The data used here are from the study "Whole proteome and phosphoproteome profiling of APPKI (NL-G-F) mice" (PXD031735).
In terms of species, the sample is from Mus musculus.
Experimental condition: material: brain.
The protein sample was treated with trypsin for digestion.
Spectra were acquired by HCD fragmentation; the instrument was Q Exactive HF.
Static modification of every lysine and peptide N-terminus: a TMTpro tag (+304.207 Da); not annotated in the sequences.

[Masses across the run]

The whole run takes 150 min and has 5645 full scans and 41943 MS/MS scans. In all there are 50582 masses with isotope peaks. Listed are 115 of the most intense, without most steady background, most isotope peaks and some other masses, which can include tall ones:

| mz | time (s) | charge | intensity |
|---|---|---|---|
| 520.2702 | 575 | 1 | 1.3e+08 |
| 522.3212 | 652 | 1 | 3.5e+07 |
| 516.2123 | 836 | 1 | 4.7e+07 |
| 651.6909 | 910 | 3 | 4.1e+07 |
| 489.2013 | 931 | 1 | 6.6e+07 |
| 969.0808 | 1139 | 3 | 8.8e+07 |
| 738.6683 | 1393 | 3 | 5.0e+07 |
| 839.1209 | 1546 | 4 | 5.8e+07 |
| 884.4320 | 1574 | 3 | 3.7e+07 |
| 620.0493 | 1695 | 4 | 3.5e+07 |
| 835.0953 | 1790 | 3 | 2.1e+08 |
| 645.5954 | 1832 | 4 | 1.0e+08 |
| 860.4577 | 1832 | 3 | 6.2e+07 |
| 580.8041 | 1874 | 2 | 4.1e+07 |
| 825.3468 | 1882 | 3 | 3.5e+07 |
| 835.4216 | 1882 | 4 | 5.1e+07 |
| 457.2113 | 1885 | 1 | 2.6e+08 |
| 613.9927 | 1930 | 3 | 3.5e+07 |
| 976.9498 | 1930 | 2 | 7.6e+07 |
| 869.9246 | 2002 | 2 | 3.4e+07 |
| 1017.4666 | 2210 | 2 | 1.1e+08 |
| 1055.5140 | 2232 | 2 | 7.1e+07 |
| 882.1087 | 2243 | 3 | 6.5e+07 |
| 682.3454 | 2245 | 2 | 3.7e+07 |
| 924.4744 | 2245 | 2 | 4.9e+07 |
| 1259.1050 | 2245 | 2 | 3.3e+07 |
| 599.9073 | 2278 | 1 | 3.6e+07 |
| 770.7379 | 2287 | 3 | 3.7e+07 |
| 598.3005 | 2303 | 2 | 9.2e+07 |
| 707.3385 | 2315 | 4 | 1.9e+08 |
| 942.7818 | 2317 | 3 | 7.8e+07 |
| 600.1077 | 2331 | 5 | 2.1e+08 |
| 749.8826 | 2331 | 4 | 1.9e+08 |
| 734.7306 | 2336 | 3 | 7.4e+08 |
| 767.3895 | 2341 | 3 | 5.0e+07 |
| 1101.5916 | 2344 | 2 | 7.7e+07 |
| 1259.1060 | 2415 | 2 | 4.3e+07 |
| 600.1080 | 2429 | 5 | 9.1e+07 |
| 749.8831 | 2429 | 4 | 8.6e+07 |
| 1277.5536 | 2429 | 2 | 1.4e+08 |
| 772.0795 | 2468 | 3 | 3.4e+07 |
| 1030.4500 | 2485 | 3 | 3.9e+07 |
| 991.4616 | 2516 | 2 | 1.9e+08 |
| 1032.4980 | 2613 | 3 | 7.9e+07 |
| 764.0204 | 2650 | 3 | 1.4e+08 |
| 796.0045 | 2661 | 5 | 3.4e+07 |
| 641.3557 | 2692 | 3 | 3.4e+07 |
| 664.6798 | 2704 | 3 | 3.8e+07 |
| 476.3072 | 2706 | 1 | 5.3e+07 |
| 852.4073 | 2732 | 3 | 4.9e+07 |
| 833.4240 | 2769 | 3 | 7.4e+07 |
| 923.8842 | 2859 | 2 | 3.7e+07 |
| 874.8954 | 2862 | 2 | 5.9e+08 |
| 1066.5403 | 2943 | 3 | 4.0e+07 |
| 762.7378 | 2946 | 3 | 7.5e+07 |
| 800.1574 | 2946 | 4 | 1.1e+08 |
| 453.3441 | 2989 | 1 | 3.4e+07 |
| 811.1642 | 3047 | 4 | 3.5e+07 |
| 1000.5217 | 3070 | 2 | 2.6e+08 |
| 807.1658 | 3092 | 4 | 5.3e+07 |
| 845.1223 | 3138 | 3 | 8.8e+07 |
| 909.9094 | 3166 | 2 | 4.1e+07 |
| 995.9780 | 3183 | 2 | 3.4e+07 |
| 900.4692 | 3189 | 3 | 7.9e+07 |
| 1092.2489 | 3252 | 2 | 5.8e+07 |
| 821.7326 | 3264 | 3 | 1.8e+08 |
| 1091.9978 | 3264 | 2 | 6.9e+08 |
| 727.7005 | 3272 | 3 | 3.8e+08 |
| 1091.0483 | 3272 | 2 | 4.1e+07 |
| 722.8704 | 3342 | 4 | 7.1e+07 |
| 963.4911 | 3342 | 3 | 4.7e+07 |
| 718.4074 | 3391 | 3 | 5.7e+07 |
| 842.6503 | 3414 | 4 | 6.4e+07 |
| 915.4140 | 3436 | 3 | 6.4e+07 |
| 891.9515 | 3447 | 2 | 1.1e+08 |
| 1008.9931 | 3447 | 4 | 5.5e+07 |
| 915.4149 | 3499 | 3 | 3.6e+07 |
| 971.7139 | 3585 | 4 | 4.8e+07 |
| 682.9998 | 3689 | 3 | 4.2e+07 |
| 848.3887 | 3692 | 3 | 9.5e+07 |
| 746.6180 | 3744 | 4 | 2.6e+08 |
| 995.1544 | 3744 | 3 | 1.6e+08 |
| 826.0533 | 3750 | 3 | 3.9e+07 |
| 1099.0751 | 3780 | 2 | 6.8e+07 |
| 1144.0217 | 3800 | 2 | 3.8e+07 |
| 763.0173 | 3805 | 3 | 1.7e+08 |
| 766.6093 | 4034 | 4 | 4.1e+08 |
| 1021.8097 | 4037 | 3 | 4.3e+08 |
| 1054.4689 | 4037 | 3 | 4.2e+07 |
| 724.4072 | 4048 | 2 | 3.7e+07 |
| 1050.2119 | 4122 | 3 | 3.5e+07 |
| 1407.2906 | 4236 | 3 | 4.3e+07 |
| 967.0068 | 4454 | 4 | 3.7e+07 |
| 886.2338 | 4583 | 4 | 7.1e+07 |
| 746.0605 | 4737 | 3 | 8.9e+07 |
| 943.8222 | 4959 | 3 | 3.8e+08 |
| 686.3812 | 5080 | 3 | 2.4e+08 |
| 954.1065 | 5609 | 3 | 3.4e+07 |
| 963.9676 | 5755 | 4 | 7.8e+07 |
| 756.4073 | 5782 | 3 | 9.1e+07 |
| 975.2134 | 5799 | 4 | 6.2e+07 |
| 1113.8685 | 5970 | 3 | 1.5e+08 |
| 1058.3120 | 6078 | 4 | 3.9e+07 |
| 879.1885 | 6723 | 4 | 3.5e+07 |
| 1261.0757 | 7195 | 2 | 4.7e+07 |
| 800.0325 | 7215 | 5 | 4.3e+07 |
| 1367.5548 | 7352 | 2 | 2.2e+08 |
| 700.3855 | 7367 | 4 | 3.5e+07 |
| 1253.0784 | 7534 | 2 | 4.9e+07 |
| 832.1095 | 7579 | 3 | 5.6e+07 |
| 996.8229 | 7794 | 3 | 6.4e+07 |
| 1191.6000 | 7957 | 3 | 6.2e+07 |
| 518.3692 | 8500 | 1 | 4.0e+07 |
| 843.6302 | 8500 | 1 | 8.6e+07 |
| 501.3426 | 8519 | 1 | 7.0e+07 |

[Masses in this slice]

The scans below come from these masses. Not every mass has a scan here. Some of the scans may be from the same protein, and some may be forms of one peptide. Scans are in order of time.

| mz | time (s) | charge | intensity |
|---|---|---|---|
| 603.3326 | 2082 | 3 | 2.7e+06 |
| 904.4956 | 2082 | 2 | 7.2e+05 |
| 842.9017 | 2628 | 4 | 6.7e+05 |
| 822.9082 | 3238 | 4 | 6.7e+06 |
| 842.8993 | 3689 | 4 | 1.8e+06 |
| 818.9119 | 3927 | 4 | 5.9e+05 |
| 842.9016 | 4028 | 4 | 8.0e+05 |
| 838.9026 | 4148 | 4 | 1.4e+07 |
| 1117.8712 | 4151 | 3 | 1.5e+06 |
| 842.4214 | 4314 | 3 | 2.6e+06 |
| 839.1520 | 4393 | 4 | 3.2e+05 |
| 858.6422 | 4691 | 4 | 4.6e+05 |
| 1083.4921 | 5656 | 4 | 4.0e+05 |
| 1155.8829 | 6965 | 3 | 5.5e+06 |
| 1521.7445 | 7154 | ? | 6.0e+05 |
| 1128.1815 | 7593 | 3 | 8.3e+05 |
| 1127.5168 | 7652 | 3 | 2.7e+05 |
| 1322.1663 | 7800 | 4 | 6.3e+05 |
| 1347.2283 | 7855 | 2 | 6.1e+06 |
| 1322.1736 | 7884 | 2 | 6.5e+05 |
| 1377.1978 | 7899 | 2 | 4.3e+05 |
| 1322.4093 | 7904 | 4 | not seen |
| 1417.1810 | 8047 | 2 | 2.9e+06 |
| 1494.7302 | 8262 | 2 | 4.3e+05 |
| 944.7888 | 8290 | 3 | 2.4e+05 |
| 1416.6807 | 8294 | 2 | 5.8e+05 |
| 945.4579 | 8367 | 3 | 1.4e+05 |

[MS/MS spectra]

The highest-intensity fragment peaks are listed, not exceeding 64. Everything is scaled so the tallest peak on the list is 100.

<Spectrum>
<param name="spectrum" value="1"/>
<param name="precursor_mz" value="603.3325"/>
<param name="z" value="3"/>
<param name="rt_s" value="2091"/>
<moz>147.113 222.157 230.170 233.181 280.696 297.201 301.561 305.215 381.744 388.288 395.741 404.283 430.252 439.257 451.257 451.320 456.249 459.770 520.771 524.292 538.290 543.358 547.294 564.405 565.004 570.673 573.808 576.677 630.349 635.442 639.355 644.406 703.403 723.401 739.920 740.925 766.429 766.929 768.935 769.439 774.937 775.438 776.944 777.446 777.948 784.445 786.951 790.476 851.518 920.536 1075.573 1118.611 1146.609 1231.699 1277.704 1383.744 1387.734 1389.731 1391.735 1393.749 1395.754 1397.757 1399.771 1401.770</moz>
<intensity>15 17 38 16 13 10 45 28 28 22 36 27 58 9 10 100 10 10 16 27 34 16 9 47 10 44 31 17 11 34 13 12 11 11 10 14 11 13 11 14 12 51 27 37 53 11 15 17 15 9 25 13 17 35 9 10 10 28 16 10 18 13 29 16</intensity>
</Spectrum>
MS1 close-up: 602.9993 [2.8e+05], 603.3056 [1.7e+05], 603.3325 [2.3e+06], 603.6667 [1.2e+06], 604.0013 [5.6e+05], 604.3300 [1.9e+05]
Potential peptides:
1. VRTES(ph)SEALK | 98%
Interpreted peaks:
ion	m/z
b2^2	280.696
whole tag	305.215
b4^2	395.741
b1	404.283
b5-98^2	430.252
y1	451.320
b7-98^2	538.290
b2-17	543.358
y2	564.405
precursor-98^3	570.673
b8-98^2	573.808
b9-98^2	630.349
y3	635.442
b3-17	644.406
b4	790.476
y5	851.518
y6-98	920.536
b7-98	1075.573
b8-98	1146.609

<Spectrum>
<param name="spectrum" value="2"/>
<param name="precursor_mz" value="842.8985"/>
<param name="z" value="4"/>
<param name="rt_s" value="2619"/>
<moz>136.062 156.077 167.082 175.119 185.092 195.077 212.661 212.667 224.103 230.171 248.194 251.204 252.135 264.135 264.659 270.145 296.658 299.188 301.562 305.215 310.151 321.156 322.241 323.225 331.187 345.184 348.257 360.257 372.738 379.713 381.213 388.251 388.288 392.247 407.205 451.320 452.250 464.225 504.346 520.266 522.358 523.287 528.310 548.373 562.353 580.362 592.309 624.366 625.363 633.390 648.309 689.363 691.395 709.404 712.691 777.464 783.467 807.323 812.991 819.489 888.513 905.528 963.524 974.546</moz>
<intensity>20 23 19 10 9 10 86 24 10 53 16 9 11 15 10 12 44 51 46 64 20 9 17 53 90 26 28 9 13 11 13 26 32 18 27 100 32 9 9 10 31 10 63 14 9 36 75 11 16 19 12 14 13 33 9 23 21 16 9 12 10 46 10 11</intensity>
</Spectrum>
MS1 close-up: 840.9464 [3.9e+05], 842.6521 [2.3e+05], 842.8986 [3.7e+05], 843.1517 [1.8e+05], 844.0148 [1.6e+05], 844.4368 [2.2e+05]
Potential peptides:
1. M(ox)AS(ph)PPPSGPPSAAHTPFHQS(ph)PVEEK isolated at M+1 | 65%
2. M(ox)AS(ph)PPPSGPPSAAHT(ph)PFHQSPVEEK isolated at M+1 | 15%
Interpreted peaks (first sequence):
ion	m/z
internal GPP	252.135
whole tag	305.215
internal AHT	310.151
internal AHTP	407.205
y1	451.320
b1	452.250
internal PSAAH	464.225
b2	523.287
y2-18	562.353
y2	580.362
b3-98	592.309
b4-98	689.363
y3-18	691.395
y3	709.404
y5	905.528
y6-98	974.546

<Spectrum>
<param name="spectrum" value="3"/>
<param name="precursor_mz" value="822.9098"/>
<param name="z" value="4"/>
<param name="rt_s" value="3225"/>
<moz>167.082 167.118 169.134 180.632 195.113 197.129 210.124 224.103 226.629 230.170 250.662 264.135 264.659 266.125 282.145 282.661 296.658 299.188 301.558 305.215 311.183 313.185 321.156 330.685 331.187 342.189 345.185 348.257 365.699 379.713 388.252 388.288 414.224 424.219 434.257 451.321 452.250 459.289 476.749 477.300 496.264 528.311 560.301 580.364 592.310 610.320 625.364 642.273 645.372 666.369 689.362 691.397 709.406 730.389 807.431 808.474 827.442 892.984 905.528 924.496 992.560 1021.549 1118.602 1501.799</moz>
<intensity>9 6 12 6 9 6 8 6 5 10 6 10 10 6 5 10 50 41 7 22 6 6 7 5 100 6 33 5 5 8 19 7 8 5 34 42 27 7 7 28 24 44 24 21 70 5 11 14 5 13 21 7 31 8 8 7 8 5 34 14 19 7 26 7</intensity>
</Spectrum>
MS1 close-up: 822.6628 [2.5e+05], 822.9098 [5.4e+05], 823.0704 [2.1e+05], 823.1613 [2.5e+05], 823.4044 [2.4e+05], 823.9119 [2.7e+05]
Potential peptides:
1. M(ox)AS(ph)PPPSGPPSAAHTPFHQSPVEEK isolated at M+1 | 80%
Interpreted peaks:
ion	m/z
internal PPS-18	264.135
internal PPS	282.145
whole tag	305.215
internal PPSAA	424.219
y1	451.321
b1	452.250
b2-64	459.289
y2	580.364
b3-98	592.310
y16^3	689.362
y3-18	691.397
y3	709.406
y4	808.474
y5	905.528
y6	992.560
y10	1501.799

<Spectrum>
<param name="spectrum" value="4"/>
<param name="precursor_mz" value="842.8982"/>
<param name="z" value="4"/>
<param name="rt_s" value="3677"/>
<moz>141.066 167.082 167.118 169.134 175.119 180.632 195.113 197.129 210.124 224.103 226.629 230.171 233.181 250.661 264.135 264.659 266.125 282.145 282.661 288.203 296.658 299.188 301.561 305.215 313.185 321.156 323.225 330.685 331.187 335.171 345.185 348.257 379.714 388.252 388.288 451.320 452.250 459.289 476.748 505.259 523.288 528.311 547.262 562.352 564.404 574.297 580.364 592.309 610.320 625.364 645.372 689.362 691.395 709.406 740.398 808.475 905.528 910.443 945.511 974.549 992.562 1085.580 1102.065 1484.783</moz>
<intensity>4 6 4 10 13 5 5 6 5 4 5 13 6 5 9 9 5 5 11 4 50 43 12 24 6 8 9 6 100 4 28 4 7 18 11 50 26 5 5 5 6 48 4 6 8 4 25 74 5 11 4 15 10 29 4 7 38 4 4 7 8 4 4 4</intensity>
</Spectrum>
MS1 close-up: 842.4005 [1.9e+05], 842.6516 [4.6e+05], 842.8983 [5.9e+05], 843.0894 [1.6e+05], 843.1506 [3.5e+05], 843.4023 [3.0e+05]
Potential peptides:
1. M(ox)AS(ph)PPPSGPPSAAHT(ph)PFHQSPVEEK isolated at M+1 | 60%
2. M(ox)AS(ph)PPPSGPPSAAHTPFHQS(ph)PVEEK isolated at M+1 | 15%
3. M(ox)AS(ph)PPPS(ph)GPPSAAHTPFHQSPVEEK isolated at M+1 | 5%
4. M(ox)AS(ph)PPPSGPPS(ph)AAHTPFHQSPVEEK isolated at M+1 | 5%
Interpreted peaks (first sequence):
ion	m/z
internal PPS-18	264.135
internal PPS	282.145
whole tag	305.215
y1	451.320
b1	452.250
b2-64	459.289
b2	523.288
y2-18	562.352
y2	580.364
b3-98	592.309
b4-98	689.362
y3-18	691.395
y3	709.406
y4	808.475
y5	905.528
y12^2	910.443
y6-18	974.549
y6	992.562
y10-17	1484.783

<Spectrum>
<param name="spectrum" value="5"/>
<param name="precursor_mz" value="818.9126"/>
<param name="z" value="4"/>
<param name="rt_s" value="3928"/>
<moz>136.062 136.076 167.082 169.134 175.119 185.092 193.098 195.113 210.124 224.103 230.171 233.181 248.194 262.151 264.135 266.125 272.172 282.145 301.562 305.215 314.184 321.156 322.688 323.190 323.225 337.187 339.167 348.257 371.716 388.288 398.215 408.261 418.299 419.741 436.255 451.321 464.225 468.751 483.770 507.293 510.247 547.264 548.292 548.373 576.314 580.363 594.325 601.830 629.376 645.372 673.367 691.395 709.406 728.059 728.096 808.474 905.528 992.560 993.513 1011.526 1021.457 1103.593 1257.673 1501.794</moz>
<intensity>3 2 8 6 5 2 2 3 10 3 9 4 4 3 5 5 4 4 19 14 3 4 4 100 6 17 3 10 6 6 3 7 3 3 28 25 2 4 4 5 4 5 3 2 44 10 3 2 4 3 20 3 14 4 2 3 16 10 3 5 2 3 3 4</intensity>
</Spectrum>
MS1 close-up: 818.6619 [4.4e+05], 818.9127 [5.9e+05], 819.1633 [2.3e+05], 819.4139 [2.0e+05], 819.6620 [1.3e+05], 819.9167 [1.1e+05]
Potential peptides:
1. MAS(ph)PPPSGPPSAAHTPFHQSPVEEK isolated at M+1 | 85%
2. MASPPPSGPPSAAHT(ph)PFHQSPVEEK isolated at M+1 | 5%
Interpreted peaks (first sequence):
ion	m/z
internal PPS-18	264.135
internal PPS	282.145
whole tag	305.215
internal PPSG	339.167
a1	408.261
b1	436.255
y1	451.321
internal PSAAH	464.225
b2	507.293
internal PFHQ	510.247
b3-98	576.314
y2	580.363
b4-98	673.367
y3-18	691.395
y3	709.406
y4	808.474
y5	905.528
y6	992.560
b8-98	1011.526
y7-17	1103.593
y8	1257.673
y10	1501.794

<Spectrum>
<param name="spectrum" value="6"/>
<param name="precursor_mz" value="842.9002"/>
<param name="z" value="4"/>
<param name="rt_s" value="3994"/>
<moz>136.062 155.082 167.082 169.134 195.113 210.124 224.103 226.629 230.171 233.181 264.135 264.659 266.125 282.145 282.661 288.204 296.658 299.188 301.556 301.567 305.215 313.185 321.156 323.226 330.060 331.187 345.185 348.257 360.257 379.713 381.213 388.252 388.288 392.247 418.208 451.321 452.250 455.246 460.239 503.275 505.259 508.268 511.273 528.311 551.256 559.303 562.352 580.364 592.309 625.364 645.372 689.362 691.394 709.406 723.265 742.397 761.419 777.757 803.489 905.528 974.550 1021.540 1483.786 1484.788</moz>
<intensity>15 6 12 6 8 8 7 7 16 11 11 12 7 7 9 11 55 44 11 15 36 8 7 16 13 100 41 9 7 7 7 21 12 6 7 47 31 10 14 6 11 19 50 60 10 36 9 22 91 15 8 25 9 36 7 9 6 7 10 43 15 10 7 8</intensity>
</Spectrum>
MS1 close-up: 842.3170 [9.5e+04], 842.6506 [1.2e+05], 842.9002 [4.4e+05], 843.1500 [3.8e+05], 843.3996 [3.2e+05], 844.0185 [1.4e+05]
Potential peptides:
1. M(ox)AS(ph)PPPSGPPSAAHTPFHQS(ph)PVEEK isolated at M+1 | 90%
Interpreted peaks:
ion	m/z
internal PPS-18	264.135
internal PPS	282.145
whole tag	305.215
y1	451.321
b1	452.250
y2-18	562.352
y2	580.364
b3-98	592.309
b4-98	689.362
y3-18	691.394
y3	709.406
y10-98^2	742.397
y5	905.528
y6-98	974.550
y10-98	1483.786
y10-98 iso1	1484.788

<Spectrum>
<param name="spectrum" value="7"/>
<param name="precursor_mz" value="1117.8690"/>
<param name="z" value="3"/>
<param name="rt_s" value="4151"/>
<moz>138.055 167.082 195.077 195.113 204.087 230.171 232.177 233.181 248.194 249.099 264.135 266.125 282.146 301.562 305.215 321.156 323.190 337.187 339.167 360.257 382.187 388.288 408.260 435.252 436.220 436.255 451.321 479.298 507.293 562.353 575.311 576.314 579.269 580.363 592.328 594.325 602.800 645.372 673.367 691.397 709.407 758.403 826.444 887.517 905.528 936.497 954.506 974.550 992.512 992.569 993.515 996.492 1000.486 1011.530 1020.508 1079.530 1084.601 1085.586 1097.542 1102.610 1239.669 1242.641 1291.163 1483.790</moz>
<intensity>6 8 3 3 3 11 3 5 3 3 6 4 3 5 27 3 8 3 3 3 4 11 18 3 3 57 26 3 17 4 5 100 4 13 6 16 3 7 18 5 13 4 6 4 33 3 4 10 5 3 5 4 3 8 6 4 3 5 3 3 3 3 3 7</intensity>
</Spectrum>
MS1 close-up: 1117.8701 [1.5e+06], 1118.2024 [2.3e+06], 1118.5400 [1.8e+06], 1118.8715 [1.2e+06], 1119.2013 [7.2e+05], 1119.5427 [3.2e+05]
Potential peptides:
1. MAS(ph)PPPSGPPSAAHTPFHQS(ph)PVEEK | 35%
2. MASPPPS(ph)GPPSAAHTPFHQS(ph)PVEEK | 35%
3. MASPPPSGPPSAAHT(ph)PFHQS(ph)PVEEK | 20%
4. MASPPPSGPPS(ph)AAHTPFHQS(ph)PVEEK | 5%
Interpreted peaks (first sequence):
ion	m/z
internal PP	195.113
internal PPS-18	264.135
internal HQ	266.125
internal PPS	282.146
whole tag	305.215
internal PPSG	339.167
internal PFH	382.187
a1	408.260
internal PPPSG	436.220
b1	436.255
y1	451.321
a2	479.298
b2	507.293
y2-18	562.353
b3-98	576.314
y2	580.363
b4-98	673.367
y3-18	691.397
y3	709.407
y5-18	887.517
y5	905.528
b7-98	954.506
y6-98	974.550
b8-98	1011.530
y7-98	1102.610
y8-98	1239.669
y10-98	1483.790

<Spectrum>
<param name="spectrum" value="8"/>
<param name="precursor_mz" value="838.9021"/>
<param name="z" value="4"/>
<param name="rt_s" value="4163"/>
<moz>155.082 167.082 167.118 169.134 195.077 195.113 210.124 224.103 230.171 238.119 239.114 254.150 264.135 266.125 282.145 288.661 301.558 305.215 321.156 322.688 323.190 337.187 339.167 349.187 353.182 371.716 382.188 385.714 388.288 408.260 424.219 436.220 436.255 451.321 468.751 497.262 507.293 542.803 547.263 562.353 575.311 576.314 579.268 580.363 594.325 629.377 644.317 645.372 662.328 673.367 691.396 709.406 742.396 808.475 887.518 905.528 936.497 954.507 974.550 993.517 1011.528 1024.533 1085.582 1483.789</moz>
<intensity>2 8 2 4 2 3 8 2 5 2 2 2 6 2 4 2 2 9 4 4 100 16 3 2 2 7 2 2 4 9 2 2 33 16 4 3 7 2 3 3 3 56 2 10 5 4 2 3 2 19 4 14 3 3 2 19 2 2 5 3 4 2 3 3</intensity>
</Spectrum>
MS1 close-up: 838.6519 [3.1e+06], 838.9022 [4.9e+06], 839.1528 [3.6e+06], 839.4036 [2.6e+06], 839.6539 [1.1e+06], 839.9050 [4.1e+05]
Potential peptides:
1. MAS(ph)PPPSGPPSAAHTPFHQS(ph)PVEEK isolated at M+1 | 95%
Interpreted peaks:
ion	m/z
internal GP	155.082
internal PP-28	167.118
internal PP	195.113
internal HT	239.114
internal PPS-18	264.135
internal HQ	266.125
internal PPS	282.145
whole tag	305.215
internal PPSG	339.167
internal PPSA	353.182
internal PFH	382.188
a1	408.260
internal PPSAA	424.219
internal PPPSG	436.220
b1	436.255
y1	451.321
b2	507.293
y2-18	562.353
b3-98	576.314
y2	580.363
b4-98	673.367
y3-18	691.396
y3	709.406
y10-98^2	742.396
y4	808.475
y5-18	887.518
y5	905.528
b7-98	954.507
y6-98	974.550
b8-98	1011.528
y16-98^2	1024.533
y10-98	1483.789

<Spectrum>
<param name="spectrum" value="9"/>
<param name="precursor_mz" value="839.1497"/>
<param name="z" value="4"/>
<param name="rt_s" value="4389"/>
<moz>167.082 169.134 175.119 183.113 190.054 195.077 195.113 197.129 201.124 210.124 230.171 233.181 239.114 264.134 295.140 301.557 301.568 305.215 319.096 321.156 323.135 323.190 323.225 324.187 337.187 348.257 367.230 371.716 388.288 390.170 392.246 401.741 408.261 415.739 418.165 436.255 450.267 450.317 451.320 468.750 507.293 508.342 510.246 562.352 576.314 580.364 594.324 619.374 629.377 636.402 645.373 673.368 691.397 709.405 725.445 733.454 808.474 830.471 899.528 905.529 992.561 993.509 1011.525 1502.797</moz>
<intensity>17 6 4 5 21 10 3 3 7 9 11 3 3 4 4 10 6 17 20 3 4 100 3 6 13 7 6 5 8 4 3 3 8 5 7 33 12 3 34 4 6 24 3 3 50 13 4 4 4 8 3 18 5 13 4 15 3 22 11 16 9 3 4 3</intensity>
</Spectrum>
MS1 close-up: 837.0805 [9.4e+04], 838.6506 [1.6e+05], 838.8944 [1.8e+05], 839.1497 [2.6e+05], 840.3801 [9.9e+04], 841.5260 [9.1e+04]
Potential peptides:
1. MAS(ph)PPPSGPPSAAHT(ph)PFHQSPVEEK isolated at M+2 | 55%
2. MAS(ph)PPPSGPPS(ph)AAHTPFHQSPVEEK isolated at M+2 | 10%
3. MASPPPS(ph)GPPSAAHT(ph)PFHQSPVEEK isolated at M+2 | 5%
Interpreted peaks (first sequence):
ion	m/z
whole tag	305.215
a1	408.261
b1	436.255
y1	451.320
b2	507.293
internal PFHQ	510.246
y2-18	562.352
b3-98	576.314
y2	580.364
b4-98	673.368
y3-18	691.397
y3	709.405
y4	808.474
y5	905.529
y6	992.561
b8-98	1011.525

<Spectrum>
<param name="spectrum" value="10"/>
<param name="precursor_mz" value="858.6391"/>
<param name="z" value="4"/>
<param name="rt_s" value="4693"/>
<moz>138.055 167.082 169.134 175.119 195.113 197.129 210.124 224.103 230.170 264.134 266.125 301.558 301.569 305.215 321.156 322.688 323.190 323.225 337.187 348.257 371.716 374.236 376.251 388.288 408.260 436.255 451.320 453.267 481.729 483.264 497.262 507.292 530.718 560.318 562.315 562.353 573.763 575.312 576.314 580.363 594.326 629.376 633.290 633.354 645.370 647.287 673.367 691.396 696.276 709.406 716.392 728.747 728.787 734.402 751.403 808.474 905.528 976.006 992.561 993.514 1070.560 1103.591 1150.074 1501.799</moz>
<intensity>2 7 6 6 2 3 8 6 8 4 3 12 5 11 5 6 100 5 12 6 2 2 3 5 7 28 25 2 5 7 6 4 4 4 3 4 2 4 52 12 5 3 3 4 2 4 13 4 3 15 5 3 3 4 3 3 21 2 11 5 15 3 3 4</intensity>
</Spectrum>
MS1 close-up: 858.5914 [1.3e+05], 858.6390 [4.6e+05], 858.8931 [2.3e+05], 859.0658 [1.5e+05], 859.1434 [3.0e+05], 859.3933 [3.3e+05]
Potential peptides:
1. MAS(ph)PPPS(ph)GPPSAAHT(ph)PFHQSPVEEK | 60%
2. MAS(ph)PPPS(ph)GPPS(ph)AAHTPFHQSPVEEK | 25%
3. MAS(ph)PPPSGPPS(ph)AAHT(ph)PFHQSPVEEK | 10%
Interpreted peaks (first sequence):
ion	m/z
whole tag	305.215
a1	408.260
b1	436.255
y1	451.320
y5^2	453.267
b2	507.292
y2-18	562.353
b3-98	576.314
y2	580.363
b4-98	673.367
y3-18	691.396
y3	709.406
y10^2	751.403
y4	808.474
y5	905.528
y15-98^2	976.006
y6	992.561
y7-17	1103.591
y10	1501.799

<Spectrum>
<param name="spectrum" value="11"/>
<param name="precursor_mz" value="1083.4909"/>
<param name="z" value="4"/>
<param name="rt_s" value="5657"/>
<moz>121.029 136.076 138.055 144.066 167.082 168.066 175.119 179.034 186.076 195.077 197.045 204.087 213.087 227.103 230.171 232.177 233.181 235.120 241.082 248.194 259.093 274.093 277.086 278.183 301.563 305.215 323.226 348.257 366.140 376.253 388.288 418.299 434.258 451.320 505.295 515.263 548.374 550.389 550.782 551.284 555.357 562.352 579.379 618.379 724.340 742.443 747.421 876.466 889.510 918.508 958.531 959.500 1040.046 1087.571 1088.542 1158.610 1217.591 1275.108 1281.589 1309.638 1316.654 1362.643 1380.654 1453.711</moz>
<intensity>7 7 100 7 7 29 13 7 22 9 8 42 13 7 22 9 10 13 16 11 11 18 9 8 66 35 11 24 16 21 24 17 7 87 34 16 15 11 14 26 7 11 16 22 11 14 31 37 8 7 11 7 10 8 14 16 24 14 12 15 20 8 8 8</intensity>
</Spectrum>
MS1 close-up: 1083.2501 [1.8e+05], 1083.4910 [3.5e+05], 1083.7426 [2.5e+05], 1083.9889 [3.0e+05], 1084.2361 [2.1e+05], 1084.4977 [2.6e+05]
Potential peptides:
1. AELEEM(ox)EEVHPS(ph)DEEEEETKAES(ph)FYQK | 90%
2. AELEEM(ox)EEVHPSDEEEEET(ph)KAES(ph)FYQK | 10%
Interpreted peaks (first sequence):
ion	m/z
imm. Y	136.076
whole tag	305.215
a1	348.257
b1	376.253
y1	451.320
b2	505.295
y2-17	562.352
y2	579.379
b3	618.379
y3	742.443
b4	747.421
b5	876.466
y4	889.510
y5-98	958.531
b6-64	959.500
y12-98^2	1040.046
y6-98	1087.571
b7-64	1088.542
y7-98	1158.610
b8-64	1217.591
b8	1281.589
b9-64	1316.654
b9-18	1362.643
b9	1380.654
b10-64	1453.711

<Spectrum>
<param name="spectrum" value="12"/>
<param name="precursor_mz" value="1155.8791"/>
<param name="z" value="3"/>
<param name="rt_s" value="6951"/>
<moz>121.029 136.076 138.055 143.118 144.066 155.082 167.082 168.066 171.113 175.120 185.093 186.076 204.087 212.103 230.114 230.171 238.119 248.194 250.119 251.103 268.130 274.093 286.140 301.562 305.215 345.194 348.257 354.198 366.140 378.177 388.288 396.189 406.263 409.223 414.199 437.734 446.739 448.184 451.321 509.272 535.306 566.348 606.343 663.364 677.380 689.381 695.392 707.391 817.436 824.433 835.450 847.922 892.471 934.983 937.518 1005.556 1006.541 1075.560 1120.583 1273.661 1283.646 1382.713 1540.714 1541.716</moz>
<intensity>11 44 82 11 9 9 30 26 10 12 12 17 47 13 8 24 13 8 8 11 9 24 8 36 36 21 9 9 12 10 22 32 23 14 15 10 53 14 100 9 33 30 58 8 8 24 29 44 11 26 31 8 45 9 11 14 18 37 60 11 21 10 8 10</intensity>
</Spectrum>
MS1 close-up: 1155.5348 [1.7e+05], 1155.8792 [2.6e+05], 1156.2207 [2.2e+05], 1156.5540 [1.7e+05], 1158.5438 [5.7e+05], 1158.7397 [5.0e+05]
Potential peptides:
1. TEATQGLDYVPSAGTIS(ph)PTSS(ph)LEEDK isolated at M+1 | 50%
2. TEATQGLDYVPSAGTISPTS(ph)S(ph)LEEDK isolated at M+1 | 15%
3. TEATQGLDYVPS(ph)AGTISPTSS(ph)LEEDK isolated at M+1 | 10%
4. TEATQGLDYVPSAGT(ph)ISPTSS(ph)LEEDK isolated at M+1 | 5%
Interpreted peaks (first sequence):
ion	m/z
imm. Y	136.076
internal GL-28	143.118
internal PS-18	167.082
internal GL	171.113
internal PS	185.093
internal TQ-18	212.103
internal TQ	230.114
internal GLD	286.140
whole tag	305.215
b1	406.263
internal QGLD	414.199
y1	451.321
b2	535.306
y2	566.348
b3	606.343
y3-18	677.380
b4-18	689.381
y3	695.392
b4	707.391
b5-18	817.436
y4	824.433
b5	835.450
b6	892.471
y5	937.518
b7	1005.556
y6-98	1006.541
b8	1120.583
b9	1283.646
b10	1382.713

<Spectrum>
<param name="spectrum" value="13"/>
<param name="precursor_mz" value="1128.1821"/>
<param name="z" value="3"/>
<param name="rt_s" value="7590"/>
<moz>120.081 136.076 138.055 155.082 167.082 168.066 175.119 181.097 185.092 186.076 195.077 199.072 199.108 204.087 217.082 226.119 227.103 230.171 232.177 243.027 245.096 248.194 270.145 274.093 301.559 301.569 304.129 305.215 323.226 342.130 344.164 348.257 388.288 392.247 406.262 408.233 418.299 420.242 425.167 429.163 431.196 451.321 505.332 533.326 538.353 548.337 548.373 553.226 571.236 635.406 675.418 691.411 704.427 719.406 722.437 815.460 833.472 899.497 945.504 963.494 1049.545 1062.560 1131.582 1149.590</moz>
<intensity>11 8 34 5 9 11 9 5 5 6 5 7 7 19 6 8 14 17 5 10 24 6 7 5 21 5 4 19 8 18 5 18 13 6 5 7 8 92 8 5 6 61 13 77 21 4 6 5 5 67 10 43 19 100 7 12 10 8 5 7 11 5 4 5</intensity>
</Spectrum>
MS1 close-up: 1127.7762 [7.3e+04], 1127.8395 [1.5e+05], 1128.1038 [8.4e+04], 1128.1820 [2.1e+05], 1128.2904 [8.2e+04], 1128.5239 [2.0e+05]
Potential peptides:
1. DLWPM(ox)VSPEDTQSLS(ph)FSEES(ph)PSK isolated at M+2 | 25%
2. DLWPM(ox)VS(ph)PEDTQSLSFSEES(ph)PSK isolated at M+2 | 20%
3. DLWPM(ox)VSPEDTQS(ph)LSFSEES(ph)PSK isolated at M+2 | 15%
4. DLWPM(ox)VSPEDT(ph)QSLSFSEES(ph)PSK isolated at M+2 | 10%
Interpreted peaks (first sequence):
ion	m/z
imm. F	120.081
internal SP-18	167.082
internal SP	185.092
internal DT-18	199.072
internal PE-28	199.108
internal DT	217.082
internal PE	227.103
internal PM(ox)	245.096
whole tag	305.215
internal PED	342.130
internal PM(ox)V	344.164
a1	392.247
b1	420.242
internal SPED	429.163
internal PM(ox)VS	431.196
y1	451.321
a2	505.332
b2	533.326
y2	538.353
internal PEDTQ	571.236
y3	635.406
a3	691.411
y4-98	704.427
b3	719.406
y5-98	833.472
b5-64	899.497
b5	963.494
y7-98	1049.545
b6	1062.560
b7-18	1131.582
b7	1149.590

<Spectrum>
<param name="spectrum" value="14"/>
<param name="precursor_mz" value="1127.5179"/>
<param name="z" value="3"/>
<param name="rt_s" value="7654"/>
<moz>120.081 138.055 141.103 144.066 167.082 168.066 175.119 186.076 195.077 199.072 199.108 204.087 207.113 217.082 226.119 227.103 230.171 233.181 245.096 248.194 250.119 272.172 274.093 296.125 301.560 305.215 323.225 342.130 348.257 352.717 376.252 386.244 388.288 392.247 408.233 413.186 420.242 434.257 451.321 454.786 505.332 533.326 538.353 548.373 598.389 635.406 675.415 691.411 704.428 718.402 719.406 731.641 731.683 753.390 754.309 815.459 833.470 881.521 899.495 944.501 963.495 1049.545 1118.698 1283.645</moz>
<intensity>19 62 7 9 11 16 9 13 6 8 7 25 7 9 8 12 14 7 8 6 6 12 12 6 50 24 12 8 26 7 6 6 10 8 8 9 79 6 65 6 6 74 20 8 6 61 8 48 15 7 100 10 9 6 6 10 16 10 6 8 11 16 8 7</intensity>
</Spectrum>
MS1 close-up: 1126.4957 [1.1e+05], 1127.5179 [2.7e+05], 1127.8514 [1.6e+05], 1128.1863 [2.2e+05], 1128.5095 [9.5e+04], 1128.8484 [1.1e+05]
Potential peptides:
1. DLWPM(ox)VS(ph)PEDTQSLSFSEES(ph)PSK | 95%
Interpreted peaks:
ion	m/z
imm. F	120.081
internal DT-18	199.072
internal PE-28	199.108
internal DT	217.082
internal PE	227.103
internal PM(ox)	245.096
whole tag	305.215
internal PED	342.130
y4-98^2	352.717
a1	392.247
b1	420.242
y1	451.321
a2	505.332
b2	533.326
y2	538.353
y3	635.406
a3	691.411
y4-98	704.428
b3	719.406
y5-98	833.470
b5-64	899.495
b5	963.495
y7-98	1049.545
y9-98	1283.645

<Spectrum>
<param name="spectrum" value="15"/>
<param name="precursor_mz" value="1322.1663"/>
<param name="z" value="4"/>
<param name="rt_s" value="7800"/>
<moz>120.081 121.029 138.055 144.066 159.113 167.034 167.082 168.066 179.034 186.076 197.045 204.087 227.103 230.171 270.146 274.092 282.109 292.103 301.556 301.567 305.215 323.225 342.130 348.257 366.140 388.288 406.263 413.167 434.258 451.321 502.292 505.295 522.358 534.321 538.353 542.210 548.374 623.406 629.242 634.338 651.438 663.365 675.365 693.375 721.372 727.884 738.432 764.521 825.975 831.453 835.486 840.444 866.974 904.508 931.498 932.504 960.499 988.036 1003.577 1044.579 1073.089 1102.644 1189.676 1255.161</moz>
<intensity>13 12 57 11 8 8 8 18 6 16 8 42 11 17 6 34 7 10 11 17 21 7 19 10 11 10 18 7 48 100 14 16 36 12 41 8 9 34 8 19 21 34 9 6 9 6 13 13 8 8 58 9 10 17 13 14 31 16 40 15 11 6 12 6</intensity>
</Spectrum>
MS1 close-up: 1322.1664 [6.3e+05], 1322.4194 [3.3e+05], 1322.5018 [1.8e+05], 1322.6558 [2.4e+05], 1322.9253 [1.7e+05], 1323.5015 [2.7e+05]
Potential peptides:
1. TQEPAEPQKDELLGFTDQSFSPEDAESLSVLSVVS(ph)PDTAK isolated at M+1 | 70%
2. TQEPAEPQKDELLGFTDQ(deam)SFSPEDAESLSVLSVVS(ph)PDTAK | 20%
Interpreted peaks (first sequence):
ion	m/z
imm. F	120.081
internal EP	227.103
whole tag	305.215
internal PED	342.130
internal VVS(ph)	366.140
b1	406.263
internal PEDA	413.167
y1	451.321
y7-98^2	502.292
y2	522.358
b2	534.321
internal PEDAE	542.210
y3	623.406
internal PEDAES	629.242
b3	663.365
y4	738.432
b5	831.453
y5	835.486
b10^2	866.974
y6-98	904.508
b11^2	931.498
a6	932.504
b6	960.499
b12^2	988.036
y7-98	1003.577
b13^2	1044.579
b14^2	1073.089
y8-98	1102.644
y9-98	1189.676

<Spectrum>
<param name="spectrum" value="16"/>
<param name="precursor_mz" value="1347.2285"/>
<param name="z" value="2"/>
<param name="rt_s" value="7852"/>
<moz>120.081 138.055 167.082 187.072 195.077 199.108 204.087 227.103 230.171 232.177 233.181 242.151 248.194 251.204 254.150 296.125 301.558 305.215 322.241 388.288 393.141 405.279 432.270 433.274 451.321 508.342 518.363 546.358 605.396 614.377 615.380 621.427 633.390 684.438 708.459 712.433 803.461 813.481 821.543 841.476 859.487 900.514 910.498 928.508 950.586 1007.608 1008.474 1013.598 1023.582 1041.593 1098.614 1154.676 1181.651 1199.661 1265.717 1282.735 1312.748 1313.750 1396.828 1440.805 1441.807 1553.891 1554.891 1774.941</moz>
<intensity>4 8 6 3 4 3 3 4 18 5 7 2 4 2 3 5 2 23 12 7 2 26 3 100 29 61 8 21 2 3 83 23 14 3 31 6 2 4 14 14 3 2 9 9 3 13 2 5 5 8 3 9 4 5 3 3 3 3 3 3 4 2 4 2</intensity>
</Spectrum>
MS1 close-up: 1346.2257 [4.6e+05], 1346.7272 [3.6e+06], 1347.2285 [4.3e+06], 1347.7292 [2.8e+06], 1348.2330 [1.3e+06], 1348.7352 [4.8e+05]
Potential peptides:
1. QLSPES(ph)LGTLQFGELSLGK isolated at M+1 | 50%
2. QLS(ph)PESLGTLQFGELSLGK isolated at M+1 | 50%
Interpreted peaks (first sequence):
ion	m/z
imm. F	120.081
internal GE	187.072
internal PE-28	199.108
internal PE	227.103
internal LQ	242.151
whole tag	305.215
a1	405.279
b1	433.274
y1	451.321
y2	508.342
a2	518.363
b2	546.358
a3	605.396
b3-18	615.380
y3	621.427
b3	633.390
y4	708.459
b4-18	712.433
y5	821.543
b5-18	841.476
b5	859.487
b6-98	928.508
y6	950.586
y7	1007.608
b6-18	1008.474
b7-98	1041.593
b8-98	1098.614
y8	1154.676
b9-98	1199.661
y9-17	1265.717
y9	1282.735
b10-98	1312.748
b10-98 iso1	1313.750
b11-98	1440.805
b11-98 iso1	1441.807
y12	1553.891
y12 iso1	1554.891

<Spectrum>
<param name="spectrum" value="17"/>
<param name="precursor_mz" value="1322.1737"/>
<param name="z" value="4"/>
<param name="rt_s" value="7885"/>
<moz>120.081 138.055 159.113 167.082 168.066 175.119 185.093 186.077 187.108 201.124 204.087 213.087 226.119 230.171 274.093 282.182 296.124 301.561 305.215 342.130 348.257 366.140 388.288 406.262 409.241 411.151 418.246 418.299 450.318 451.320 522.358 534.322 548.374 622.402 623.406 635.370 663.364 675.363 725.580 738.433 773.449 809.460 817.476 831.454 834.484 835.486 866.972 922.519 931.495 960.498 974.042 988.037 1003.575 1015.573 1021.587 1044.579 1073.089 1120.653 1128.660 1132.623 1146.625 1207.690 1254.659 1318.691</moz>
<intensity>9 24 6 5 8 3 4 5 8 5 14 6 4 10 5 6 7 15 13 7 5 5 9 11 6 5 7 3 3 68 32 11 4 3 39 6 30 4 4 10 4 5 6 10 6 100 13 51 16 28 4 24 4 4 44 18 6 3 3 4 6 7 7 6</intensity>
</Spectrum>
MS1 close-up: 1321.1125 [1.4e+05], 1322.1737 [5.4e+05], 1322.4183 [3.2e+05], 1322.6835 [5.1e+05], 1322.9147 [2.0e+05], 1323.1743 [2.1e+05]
Potential peptides:
1. TQEPAEPQKDELLGFTDQSFS(ph)PEDAESLSVLSVVSPDTAK isolated at M+1 | 60%
2. TQEPAEPQKDELLGFTDQSFSPEDAESLS(ph)VLSVVSPDTAK isolated at M+1 | 15%
3. TQEPAEPQKDELLGFTDQSFSPEDAES(ph)LSVLSVVSPDTAK isolated at M+1 | 15%
4. TQEPAEPQKDELLGFTDQS(ph)FSPEDAESLSVLSVVSPDTAK isolated at M+1 | 10%
Interpreted peaks (first sequence):
ion	m/z
imm. F	120.081
internal SV-28	159.113
internal SP-18	167.082
internal SP	185.093
internal SV	187.108
internal SL	201.124
internal PD	213.087
internal PQ	226.119
whole tag	305.215
internal PED	342.130
b1	406.262
y5-18^2	409.241
y5^2	418.246
y1	451.320
y2	522.358
b2	534.322
y3	623.406
a3	635.370
b3	663.364
y4	738.433
internal PQKD	773.449
b9^2	809.460
y5-18	817.476
b5	831.454
y5	835.486
b10^2	866.972
y6	922.519
b11^2	931.495
b6	960.498
b12^2	988.037
y7-18	1003.575
internal PQKDEL	1015.573
y7	1021.587
b13^2	1044.579
b14^2	1073.089
y8	1120.653
b15^2	1146.625
y9	1207.690
b17^2	1254.659
b18^2	1318.691

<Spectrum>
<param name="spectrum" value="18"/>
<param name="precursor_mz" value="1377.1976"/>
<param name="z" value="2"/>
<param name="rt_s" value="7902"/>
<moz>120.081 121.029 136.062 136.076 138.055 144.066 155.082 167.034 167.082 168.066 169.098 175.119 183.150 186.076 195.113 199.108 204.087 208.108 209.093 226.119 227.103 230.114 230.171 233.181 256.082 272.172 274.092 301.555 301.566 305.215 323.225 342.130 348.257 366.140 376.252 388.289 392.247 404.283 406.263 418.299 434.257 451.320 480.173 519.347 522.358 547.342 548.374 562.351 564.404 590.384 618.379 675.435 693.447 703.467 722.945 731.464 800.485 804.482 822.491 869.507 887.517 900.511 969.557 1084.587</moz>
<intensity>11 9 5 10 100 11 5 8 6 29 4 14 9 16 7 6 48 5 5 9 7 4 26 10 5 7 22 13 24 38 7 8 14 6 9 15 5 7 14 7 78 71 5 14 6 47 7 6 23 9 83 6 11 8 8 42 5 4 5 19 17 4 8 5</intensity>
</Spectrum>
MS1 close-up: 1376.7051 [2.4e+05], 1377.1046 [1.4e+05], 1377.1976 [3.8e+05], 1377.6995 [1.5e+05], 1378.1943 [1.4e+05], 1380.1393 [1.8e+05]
Potential peptides:
1. ELALSS(ph)PEDLTQDFEELK isolated at M+1 | 70%
2. ELALS(ph)SPEDLTQDFEELK isolated at M+1 | 25%
Interpreted peaks (first sequence):
ion	m/z
imm. F	120.081
internal PE-28	199.108
internal PE-18	209.093
internal PE	227.103
internal TQ	230.114
whole tag	305.215
internal PED	342.130
a1	406.263
b1	434.257
y1	451.320
a2	519.347
b2	547.342
y2	564.404
a3	590.384
b3	618.379
y3-18	675.435
y3	693.447
a4	703.467
b4	731.464
b5-18	800.485
y4-18	804.482
y4	822.491
b6-98	887.517
y5	969.557
y6	1084.587

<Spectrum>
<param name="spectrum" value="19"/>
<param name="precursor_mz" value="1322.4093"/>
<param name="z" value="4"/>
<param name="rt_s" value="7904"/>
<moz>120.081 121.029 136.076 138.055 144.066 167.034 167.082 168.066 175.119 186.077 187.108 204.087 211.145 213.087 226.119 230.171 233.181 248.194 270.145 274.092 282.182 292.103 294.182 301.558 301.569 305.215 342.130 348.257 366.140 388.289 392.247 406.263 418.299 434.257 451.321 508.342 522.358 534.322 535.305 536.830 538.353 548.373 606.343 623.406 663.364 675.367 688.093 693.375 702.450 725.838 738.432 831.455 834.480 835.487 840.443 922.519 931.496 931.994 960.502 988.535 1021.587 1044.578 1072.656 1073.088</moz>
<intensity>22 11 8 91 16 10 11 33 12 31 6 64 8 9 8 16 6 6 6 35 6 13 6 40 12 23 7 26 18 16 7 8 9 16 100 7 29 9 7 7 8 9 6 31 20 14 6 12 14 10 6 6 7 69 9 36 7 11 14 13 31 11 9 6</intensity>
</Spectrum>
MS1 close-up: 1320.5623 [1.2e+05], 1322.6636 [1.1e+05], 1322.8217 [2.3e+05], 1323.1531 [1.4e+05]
Potential peptides:
1. TQEPAEPQKDELLGFTDQSFS(ph)PEDAESLSVLSVVSPDTAK isolated at M+2 | 40%
2. TQEPAEPQKDELLGFTDQSFSPEDAESLSVLS(ph)VVSPDTAK isolated at M+2 | 10%
3. TQEPAEPQKDELLGFTDQS(ph)FSPEDAESLSVLSVVSPDTAK isolated at M+2 | 10%
4. TQEPAEPQKDELLGFTDQSFSPEDAESLS(ph)VLSVVSPDTAK isolated at M+2 | 10%
Interpreted peaks (first sequence):
ion	m/z
imm. F	120.081
whole tag	305.215
internal PED	342.130
b1	406.263
y1	451.321
y2	522.358
b2	534.322
y3	623.406
b3	663.364
y4	738.432
b5	831.455
y5	835.487
y6	922.519
b11^2	931.496
b11^2 iso1	931.994
b6	960.502
y7	1021.587
b13^2	1044.578
b14^2	1073.088

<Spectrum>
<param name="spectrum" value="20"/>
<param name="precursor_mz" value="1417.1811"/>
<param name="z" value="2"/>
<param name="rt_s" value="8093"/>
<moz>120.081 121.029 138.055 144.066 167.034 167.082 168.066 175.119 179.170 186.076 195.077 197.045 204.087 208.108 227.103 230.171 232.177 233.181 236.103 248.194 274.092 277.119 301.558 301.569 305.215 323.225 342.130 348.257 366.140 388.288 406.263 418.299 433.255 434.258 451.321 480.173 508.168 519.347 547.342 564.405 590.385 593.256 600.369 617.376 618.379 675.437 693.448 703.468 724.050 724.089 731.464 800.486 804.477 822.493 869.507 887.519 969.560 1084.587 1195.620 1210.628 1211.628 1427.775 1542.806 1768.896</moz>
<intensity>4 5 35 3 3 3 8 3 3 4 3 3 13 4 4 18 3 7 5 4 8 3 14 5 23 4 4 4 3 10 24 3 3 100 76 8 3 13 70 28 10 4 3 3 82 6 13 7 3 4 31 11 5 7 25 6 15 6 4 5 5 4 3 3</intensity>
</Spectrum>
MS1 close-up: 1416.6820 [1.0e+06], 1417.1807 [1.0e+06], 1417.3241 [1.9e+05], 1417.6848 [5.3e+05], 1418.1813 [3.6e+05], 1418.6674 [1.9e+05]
Potential peptides:
1. ELALSS(ph)PEDLT(ph)QDFEELK isolated at M+1 | 60%
2. ELALS(ph)SPEDLT(ph)QDFEELK isolated at M+1 | 30%
3. ELALS(ph)S(ph)PEDLTQDFEELK isolated at M+1 | 5%
Interpreted peaks (first sequence):
ion	m/z
imm. F	120.081
internal PE	227.103
internal FE	277.119
whole tag	305.215
internal PED	342.130
a1	406.263
b1	434.258
y1	451.321
a2	519.347
b2	547.342
y2	564.405
a3	590.385
b3-18	600.369
b3	618.379
y3-18	675.437
y3	693.448
a4	703.468
b4	731.464
b5-18	800.486
y4-18	804.477
y4	822.493
b6-98	887.519
y5	969.560
y6	1084.587
y7-17	1195.620

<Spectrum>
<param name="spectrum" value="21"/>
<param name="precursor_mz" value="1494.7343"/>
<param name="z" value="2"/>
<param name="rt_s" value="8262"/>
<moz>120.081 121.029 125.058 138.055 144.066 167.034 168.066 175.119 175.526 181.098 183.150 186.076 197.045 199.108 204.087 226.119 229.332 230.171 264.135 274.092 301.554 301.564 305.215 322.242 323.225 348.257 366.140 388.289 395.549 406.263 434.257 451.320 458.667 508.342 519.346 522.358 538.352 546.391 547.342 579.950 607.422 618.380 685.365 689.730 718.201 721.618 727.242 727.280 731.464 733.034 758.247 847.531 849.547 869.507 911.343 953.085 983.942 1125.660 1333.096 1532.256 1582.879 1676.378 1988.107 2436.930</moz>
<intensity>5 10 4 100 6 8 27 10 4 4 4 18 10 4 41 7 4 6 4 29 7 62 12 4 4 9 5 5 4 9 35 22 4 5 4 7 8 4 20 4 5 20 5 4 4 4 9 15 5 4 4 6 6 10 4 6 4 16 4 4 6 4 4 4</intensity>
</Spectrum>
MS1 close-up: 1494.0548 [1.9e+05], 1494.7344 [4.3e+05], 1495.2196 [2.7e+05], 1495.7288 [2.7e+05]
Potential peptides:
1. ELALS(ph)S(ph)PEDLTQDFEELKR | 98%
Interpreted peaks:
ion	m/z
imm. F	120.081
y1	175.119
whole tag	305.215
a1	406.263
b1	434.257
a2	519.346
b2	547.342
y2	607.422
b3	618.380
b4	731.464
y4	849.547
y6	1125.660
y10	1582.879

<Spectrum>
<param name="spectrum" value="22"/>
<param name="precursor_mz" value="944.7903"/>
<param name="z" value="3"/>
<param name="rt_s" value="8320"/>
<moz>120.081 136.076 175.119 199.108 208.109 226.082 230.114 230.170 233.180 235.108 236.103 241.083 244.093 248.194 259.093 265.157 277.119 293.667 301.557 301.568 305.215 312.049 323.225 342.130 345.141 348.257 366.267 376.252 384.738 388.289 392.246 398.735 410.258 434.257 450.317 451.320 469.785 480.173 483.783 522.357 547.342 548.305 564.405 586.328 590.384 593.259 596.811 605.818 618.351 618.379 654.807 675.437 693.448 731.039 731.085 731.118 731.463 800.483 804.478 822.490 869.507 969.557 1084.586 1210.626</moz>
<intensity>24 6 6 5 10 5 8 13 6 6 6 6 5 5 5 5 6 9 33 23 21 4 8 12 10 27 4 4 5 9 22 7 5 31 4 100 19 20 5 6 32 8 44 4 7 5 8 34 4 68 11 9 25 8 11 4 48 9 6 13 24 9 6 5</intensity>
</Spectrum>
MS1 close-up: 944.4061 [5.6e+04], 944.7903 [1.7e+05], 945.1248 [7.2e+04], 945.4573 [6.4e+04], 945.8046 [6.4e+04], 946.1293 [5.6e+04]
Relative to scan 21, this peptide measures about 156.10 Da lighter. Recurring here: scan 21's b1, b2, b3 and b4. Shifted by that mass: that scan's y2 to 451.320 (y1 here), y4 to 693.448 (y3 here), y6 to 969.557 (y5 here).
Potential peptides:
1. ELALS(ph)S(ph)PEDLTQDFEELK | 95%
Interpreted peaks:
ion	m/z
imm. F	120.081
internal TQ	230.114
internal EE-18	241.083
internal QD	244.093
internal EE	259.093
internal FE	277.119
whole tag	305.215
internal PED	342.130
internal TQD	345.141
b1	434.257
y1	451.320
b2	547.342
y2	564.405
a3	590.384
b3	618.379
y3-18	675.437
y3	693.448
b4	731.463
b5-98	800.483
y4-18	804.478
y4	822.490
y5	969.557
y6	1084.586

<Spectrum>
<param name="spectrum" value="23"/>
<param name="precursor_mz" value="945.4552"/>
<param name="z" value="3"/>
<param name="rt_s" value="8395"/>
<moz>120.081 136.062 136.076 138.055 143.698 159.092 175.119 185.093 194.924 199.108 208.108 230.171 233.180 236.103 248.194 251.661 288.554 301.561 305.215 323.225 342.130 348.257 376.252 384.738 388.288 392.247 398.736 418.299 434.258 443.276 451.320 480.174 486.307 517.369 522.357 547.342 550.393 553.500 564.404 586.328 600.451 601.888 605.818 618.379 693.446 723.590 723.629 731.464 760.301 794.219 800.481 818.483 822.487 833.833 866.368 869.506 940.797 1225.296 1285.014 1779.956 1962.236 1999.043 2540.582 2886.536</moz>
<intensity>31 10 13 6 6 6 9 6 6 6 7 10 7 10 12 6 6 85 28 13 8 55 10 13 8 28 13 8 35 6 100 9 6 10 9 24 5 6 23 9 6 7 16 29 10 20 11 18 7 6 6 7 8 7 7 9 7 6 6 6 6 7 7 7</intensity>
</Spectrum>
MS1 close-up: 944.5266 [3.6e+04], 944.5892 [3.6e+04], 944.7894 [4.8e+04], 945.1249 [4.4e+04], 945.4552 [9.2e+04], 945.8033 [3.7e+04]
Potential peptides:
1. ELALSS(ph)PEDLT(ph)QDFEELK isolated at M+2 | 60%
2. ELALS(ph)S(ph)PEDLTQDFEELK isolated at M+2 | 30%
Interpreted peaks (first sequence):
ion	m/z
imm. F	120.081
whole tag	305.215
internal PED	342.130
b1	434.258
y1	451.320
b2	547.342
y2	564.404
b3	618.379
y3	693.446
b4	731.464
b5-18	800.481
y4	822.487

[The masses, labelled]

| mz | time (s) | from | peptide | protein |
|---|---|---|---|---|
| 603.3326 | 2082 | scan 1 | VRTES(ph)SEALK | Map1a |
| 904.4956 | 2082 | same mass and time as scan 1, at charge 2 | VRTES(ph)SEALK | Map1a |
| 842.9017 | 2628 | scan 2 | M(ox)AS(ph)PPPSGPPSAAHTPFHQS(ph)PVEEK isolated at M+1 (uncertain) | Map1a, if the peptide is right |
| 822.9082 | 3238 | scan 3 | M(ox)AS(ph)PPPSGPPSAAHTPFHQSPVEEK isolated at M+1 (uncertain) | Map1a, if the peptide is right |
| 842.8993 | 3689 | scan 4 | M(ox)AS(ph)PPPSGPPSAAHT(ph)PFHQSPVEEK isolated at M+1 (site uncertain) | Map1a |
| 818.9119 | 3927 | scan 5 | MAS(ph)PPPSGPPSAAHTPFHQSPVEEK isolated at M+1 (site uncertain) | Map1a |
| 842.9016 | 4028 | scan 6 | M(ox)AS(ph)PPPSGPPSAAHTPFHQS(ph)PVEEK isolated at M+1 | Map1a |
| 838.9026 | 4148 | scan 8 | MAS(ph)PPPSGPPSAAHTPFHQS(ph)PVEEK isolated at M+1 | Map1a |
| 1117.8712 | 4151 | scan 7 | MAS(ph)PPPSGPPSAAHTPFHQS(ph)PVEEK (site uncertain) | Map1a |
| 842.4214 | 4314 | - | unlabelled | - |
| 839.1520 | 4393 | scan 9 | MAS(ph)PPPSGPPSAAHT(ph)PFHQSPVEEK isolated at M+2 (uncertain) | Map1a, if the peptide is right |
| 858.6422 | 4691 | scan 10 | MAS(ph)PPPS(ph)GPPSAAHT(ph)PFHQSPVEEK (site uncertain) | Map1a |
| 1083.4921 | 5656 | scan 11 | AELEEM(ox)EEVHPS(ph)DEEEEETKAES(ph)FYQK (site uncertain) | Map1a |
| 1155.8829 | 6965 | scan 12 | TEATQGLDYVPSAGTIS(ph)PTSS(ph)LEEDK isolated at M+1 (uncertain) | Map1a, if the peptide is right |
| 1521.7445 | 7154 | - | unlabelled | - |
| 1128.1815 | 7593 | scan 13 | DLWPM(ox)VSPEDTQSLS(ph)FSEES(ph)PSK isolated at M+2 (only a guess) | Map1a, if the peptide is right |
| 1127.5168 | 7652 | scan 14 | DLWPM(ox)VS(ph)PEDTQSLSFSEES(ph)PSK | Map1a |
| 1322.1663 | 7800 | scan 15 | TQEPAEPQKDELLGFTDQSFSPEDAESLSVLSVVS(ph)PDTAK isolated at M+1 (uncertain) | Map1a |
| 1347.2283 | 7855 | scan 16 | QLSPES(ph)LGTLQFGELSLGK isolated at M+1 (site uncertain) | Map1a |
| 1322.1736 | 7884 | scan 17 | TQEPAEPQKDELLGFTDQSFS(ph)PEDAESLSVLSVVSPDTAK isolated at M+1 (site uncertain) | Map1a |
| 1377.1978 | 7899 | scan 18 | ELALSS(ph)PEDLTQDFEELK isolated at M+1 (site uncertain) | Map1a |
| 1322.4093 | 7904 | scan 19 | TQEPAEPQKDELLGFTDQSFS(ph)PEDAESLSVLSVVSPDTAK isolated at M+2 (only a guess) | Map1a, if the peptide is right |
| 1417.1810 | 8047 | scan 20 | ELALSS(ph)PEDLT(ph)QDFEELK isolated at M+1 (site uncertain) | Map1a |
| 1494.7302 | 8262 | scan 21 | ELALS(ph)S(ph)PEDLTQDFEELKR | Map1a |
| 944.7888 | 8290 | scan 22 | ELALS(ph)S(ph)PEDLTQDFEELK | Map1a |
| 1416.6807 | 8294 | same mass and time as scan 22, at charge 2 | ELALS(ph)S(ph)PEDLTQDFEELK | Map1a |
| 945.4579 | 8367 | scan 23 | ELALSS(ph)PEDLT(ph)QDFEELK isolated at M+2 (site uncertain) | Map1a |

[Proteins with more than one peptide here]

- Scans 1, 4, 5, 6, 7, 8, 10, 11, 14, 15, 16, 17, 18, 20, 21, 22 and 23: 8 peptides of Microtubule-associated protein 1A (Map1a, Q9QYR6). These scans cover residues 380-389, 522-540, 656-682, 989-1013, 1113-1152, 1171-1193 and 1203-1221 of its 2776 residues. Scans 2, 3, 9, 12, 13 and 19 may belong here too.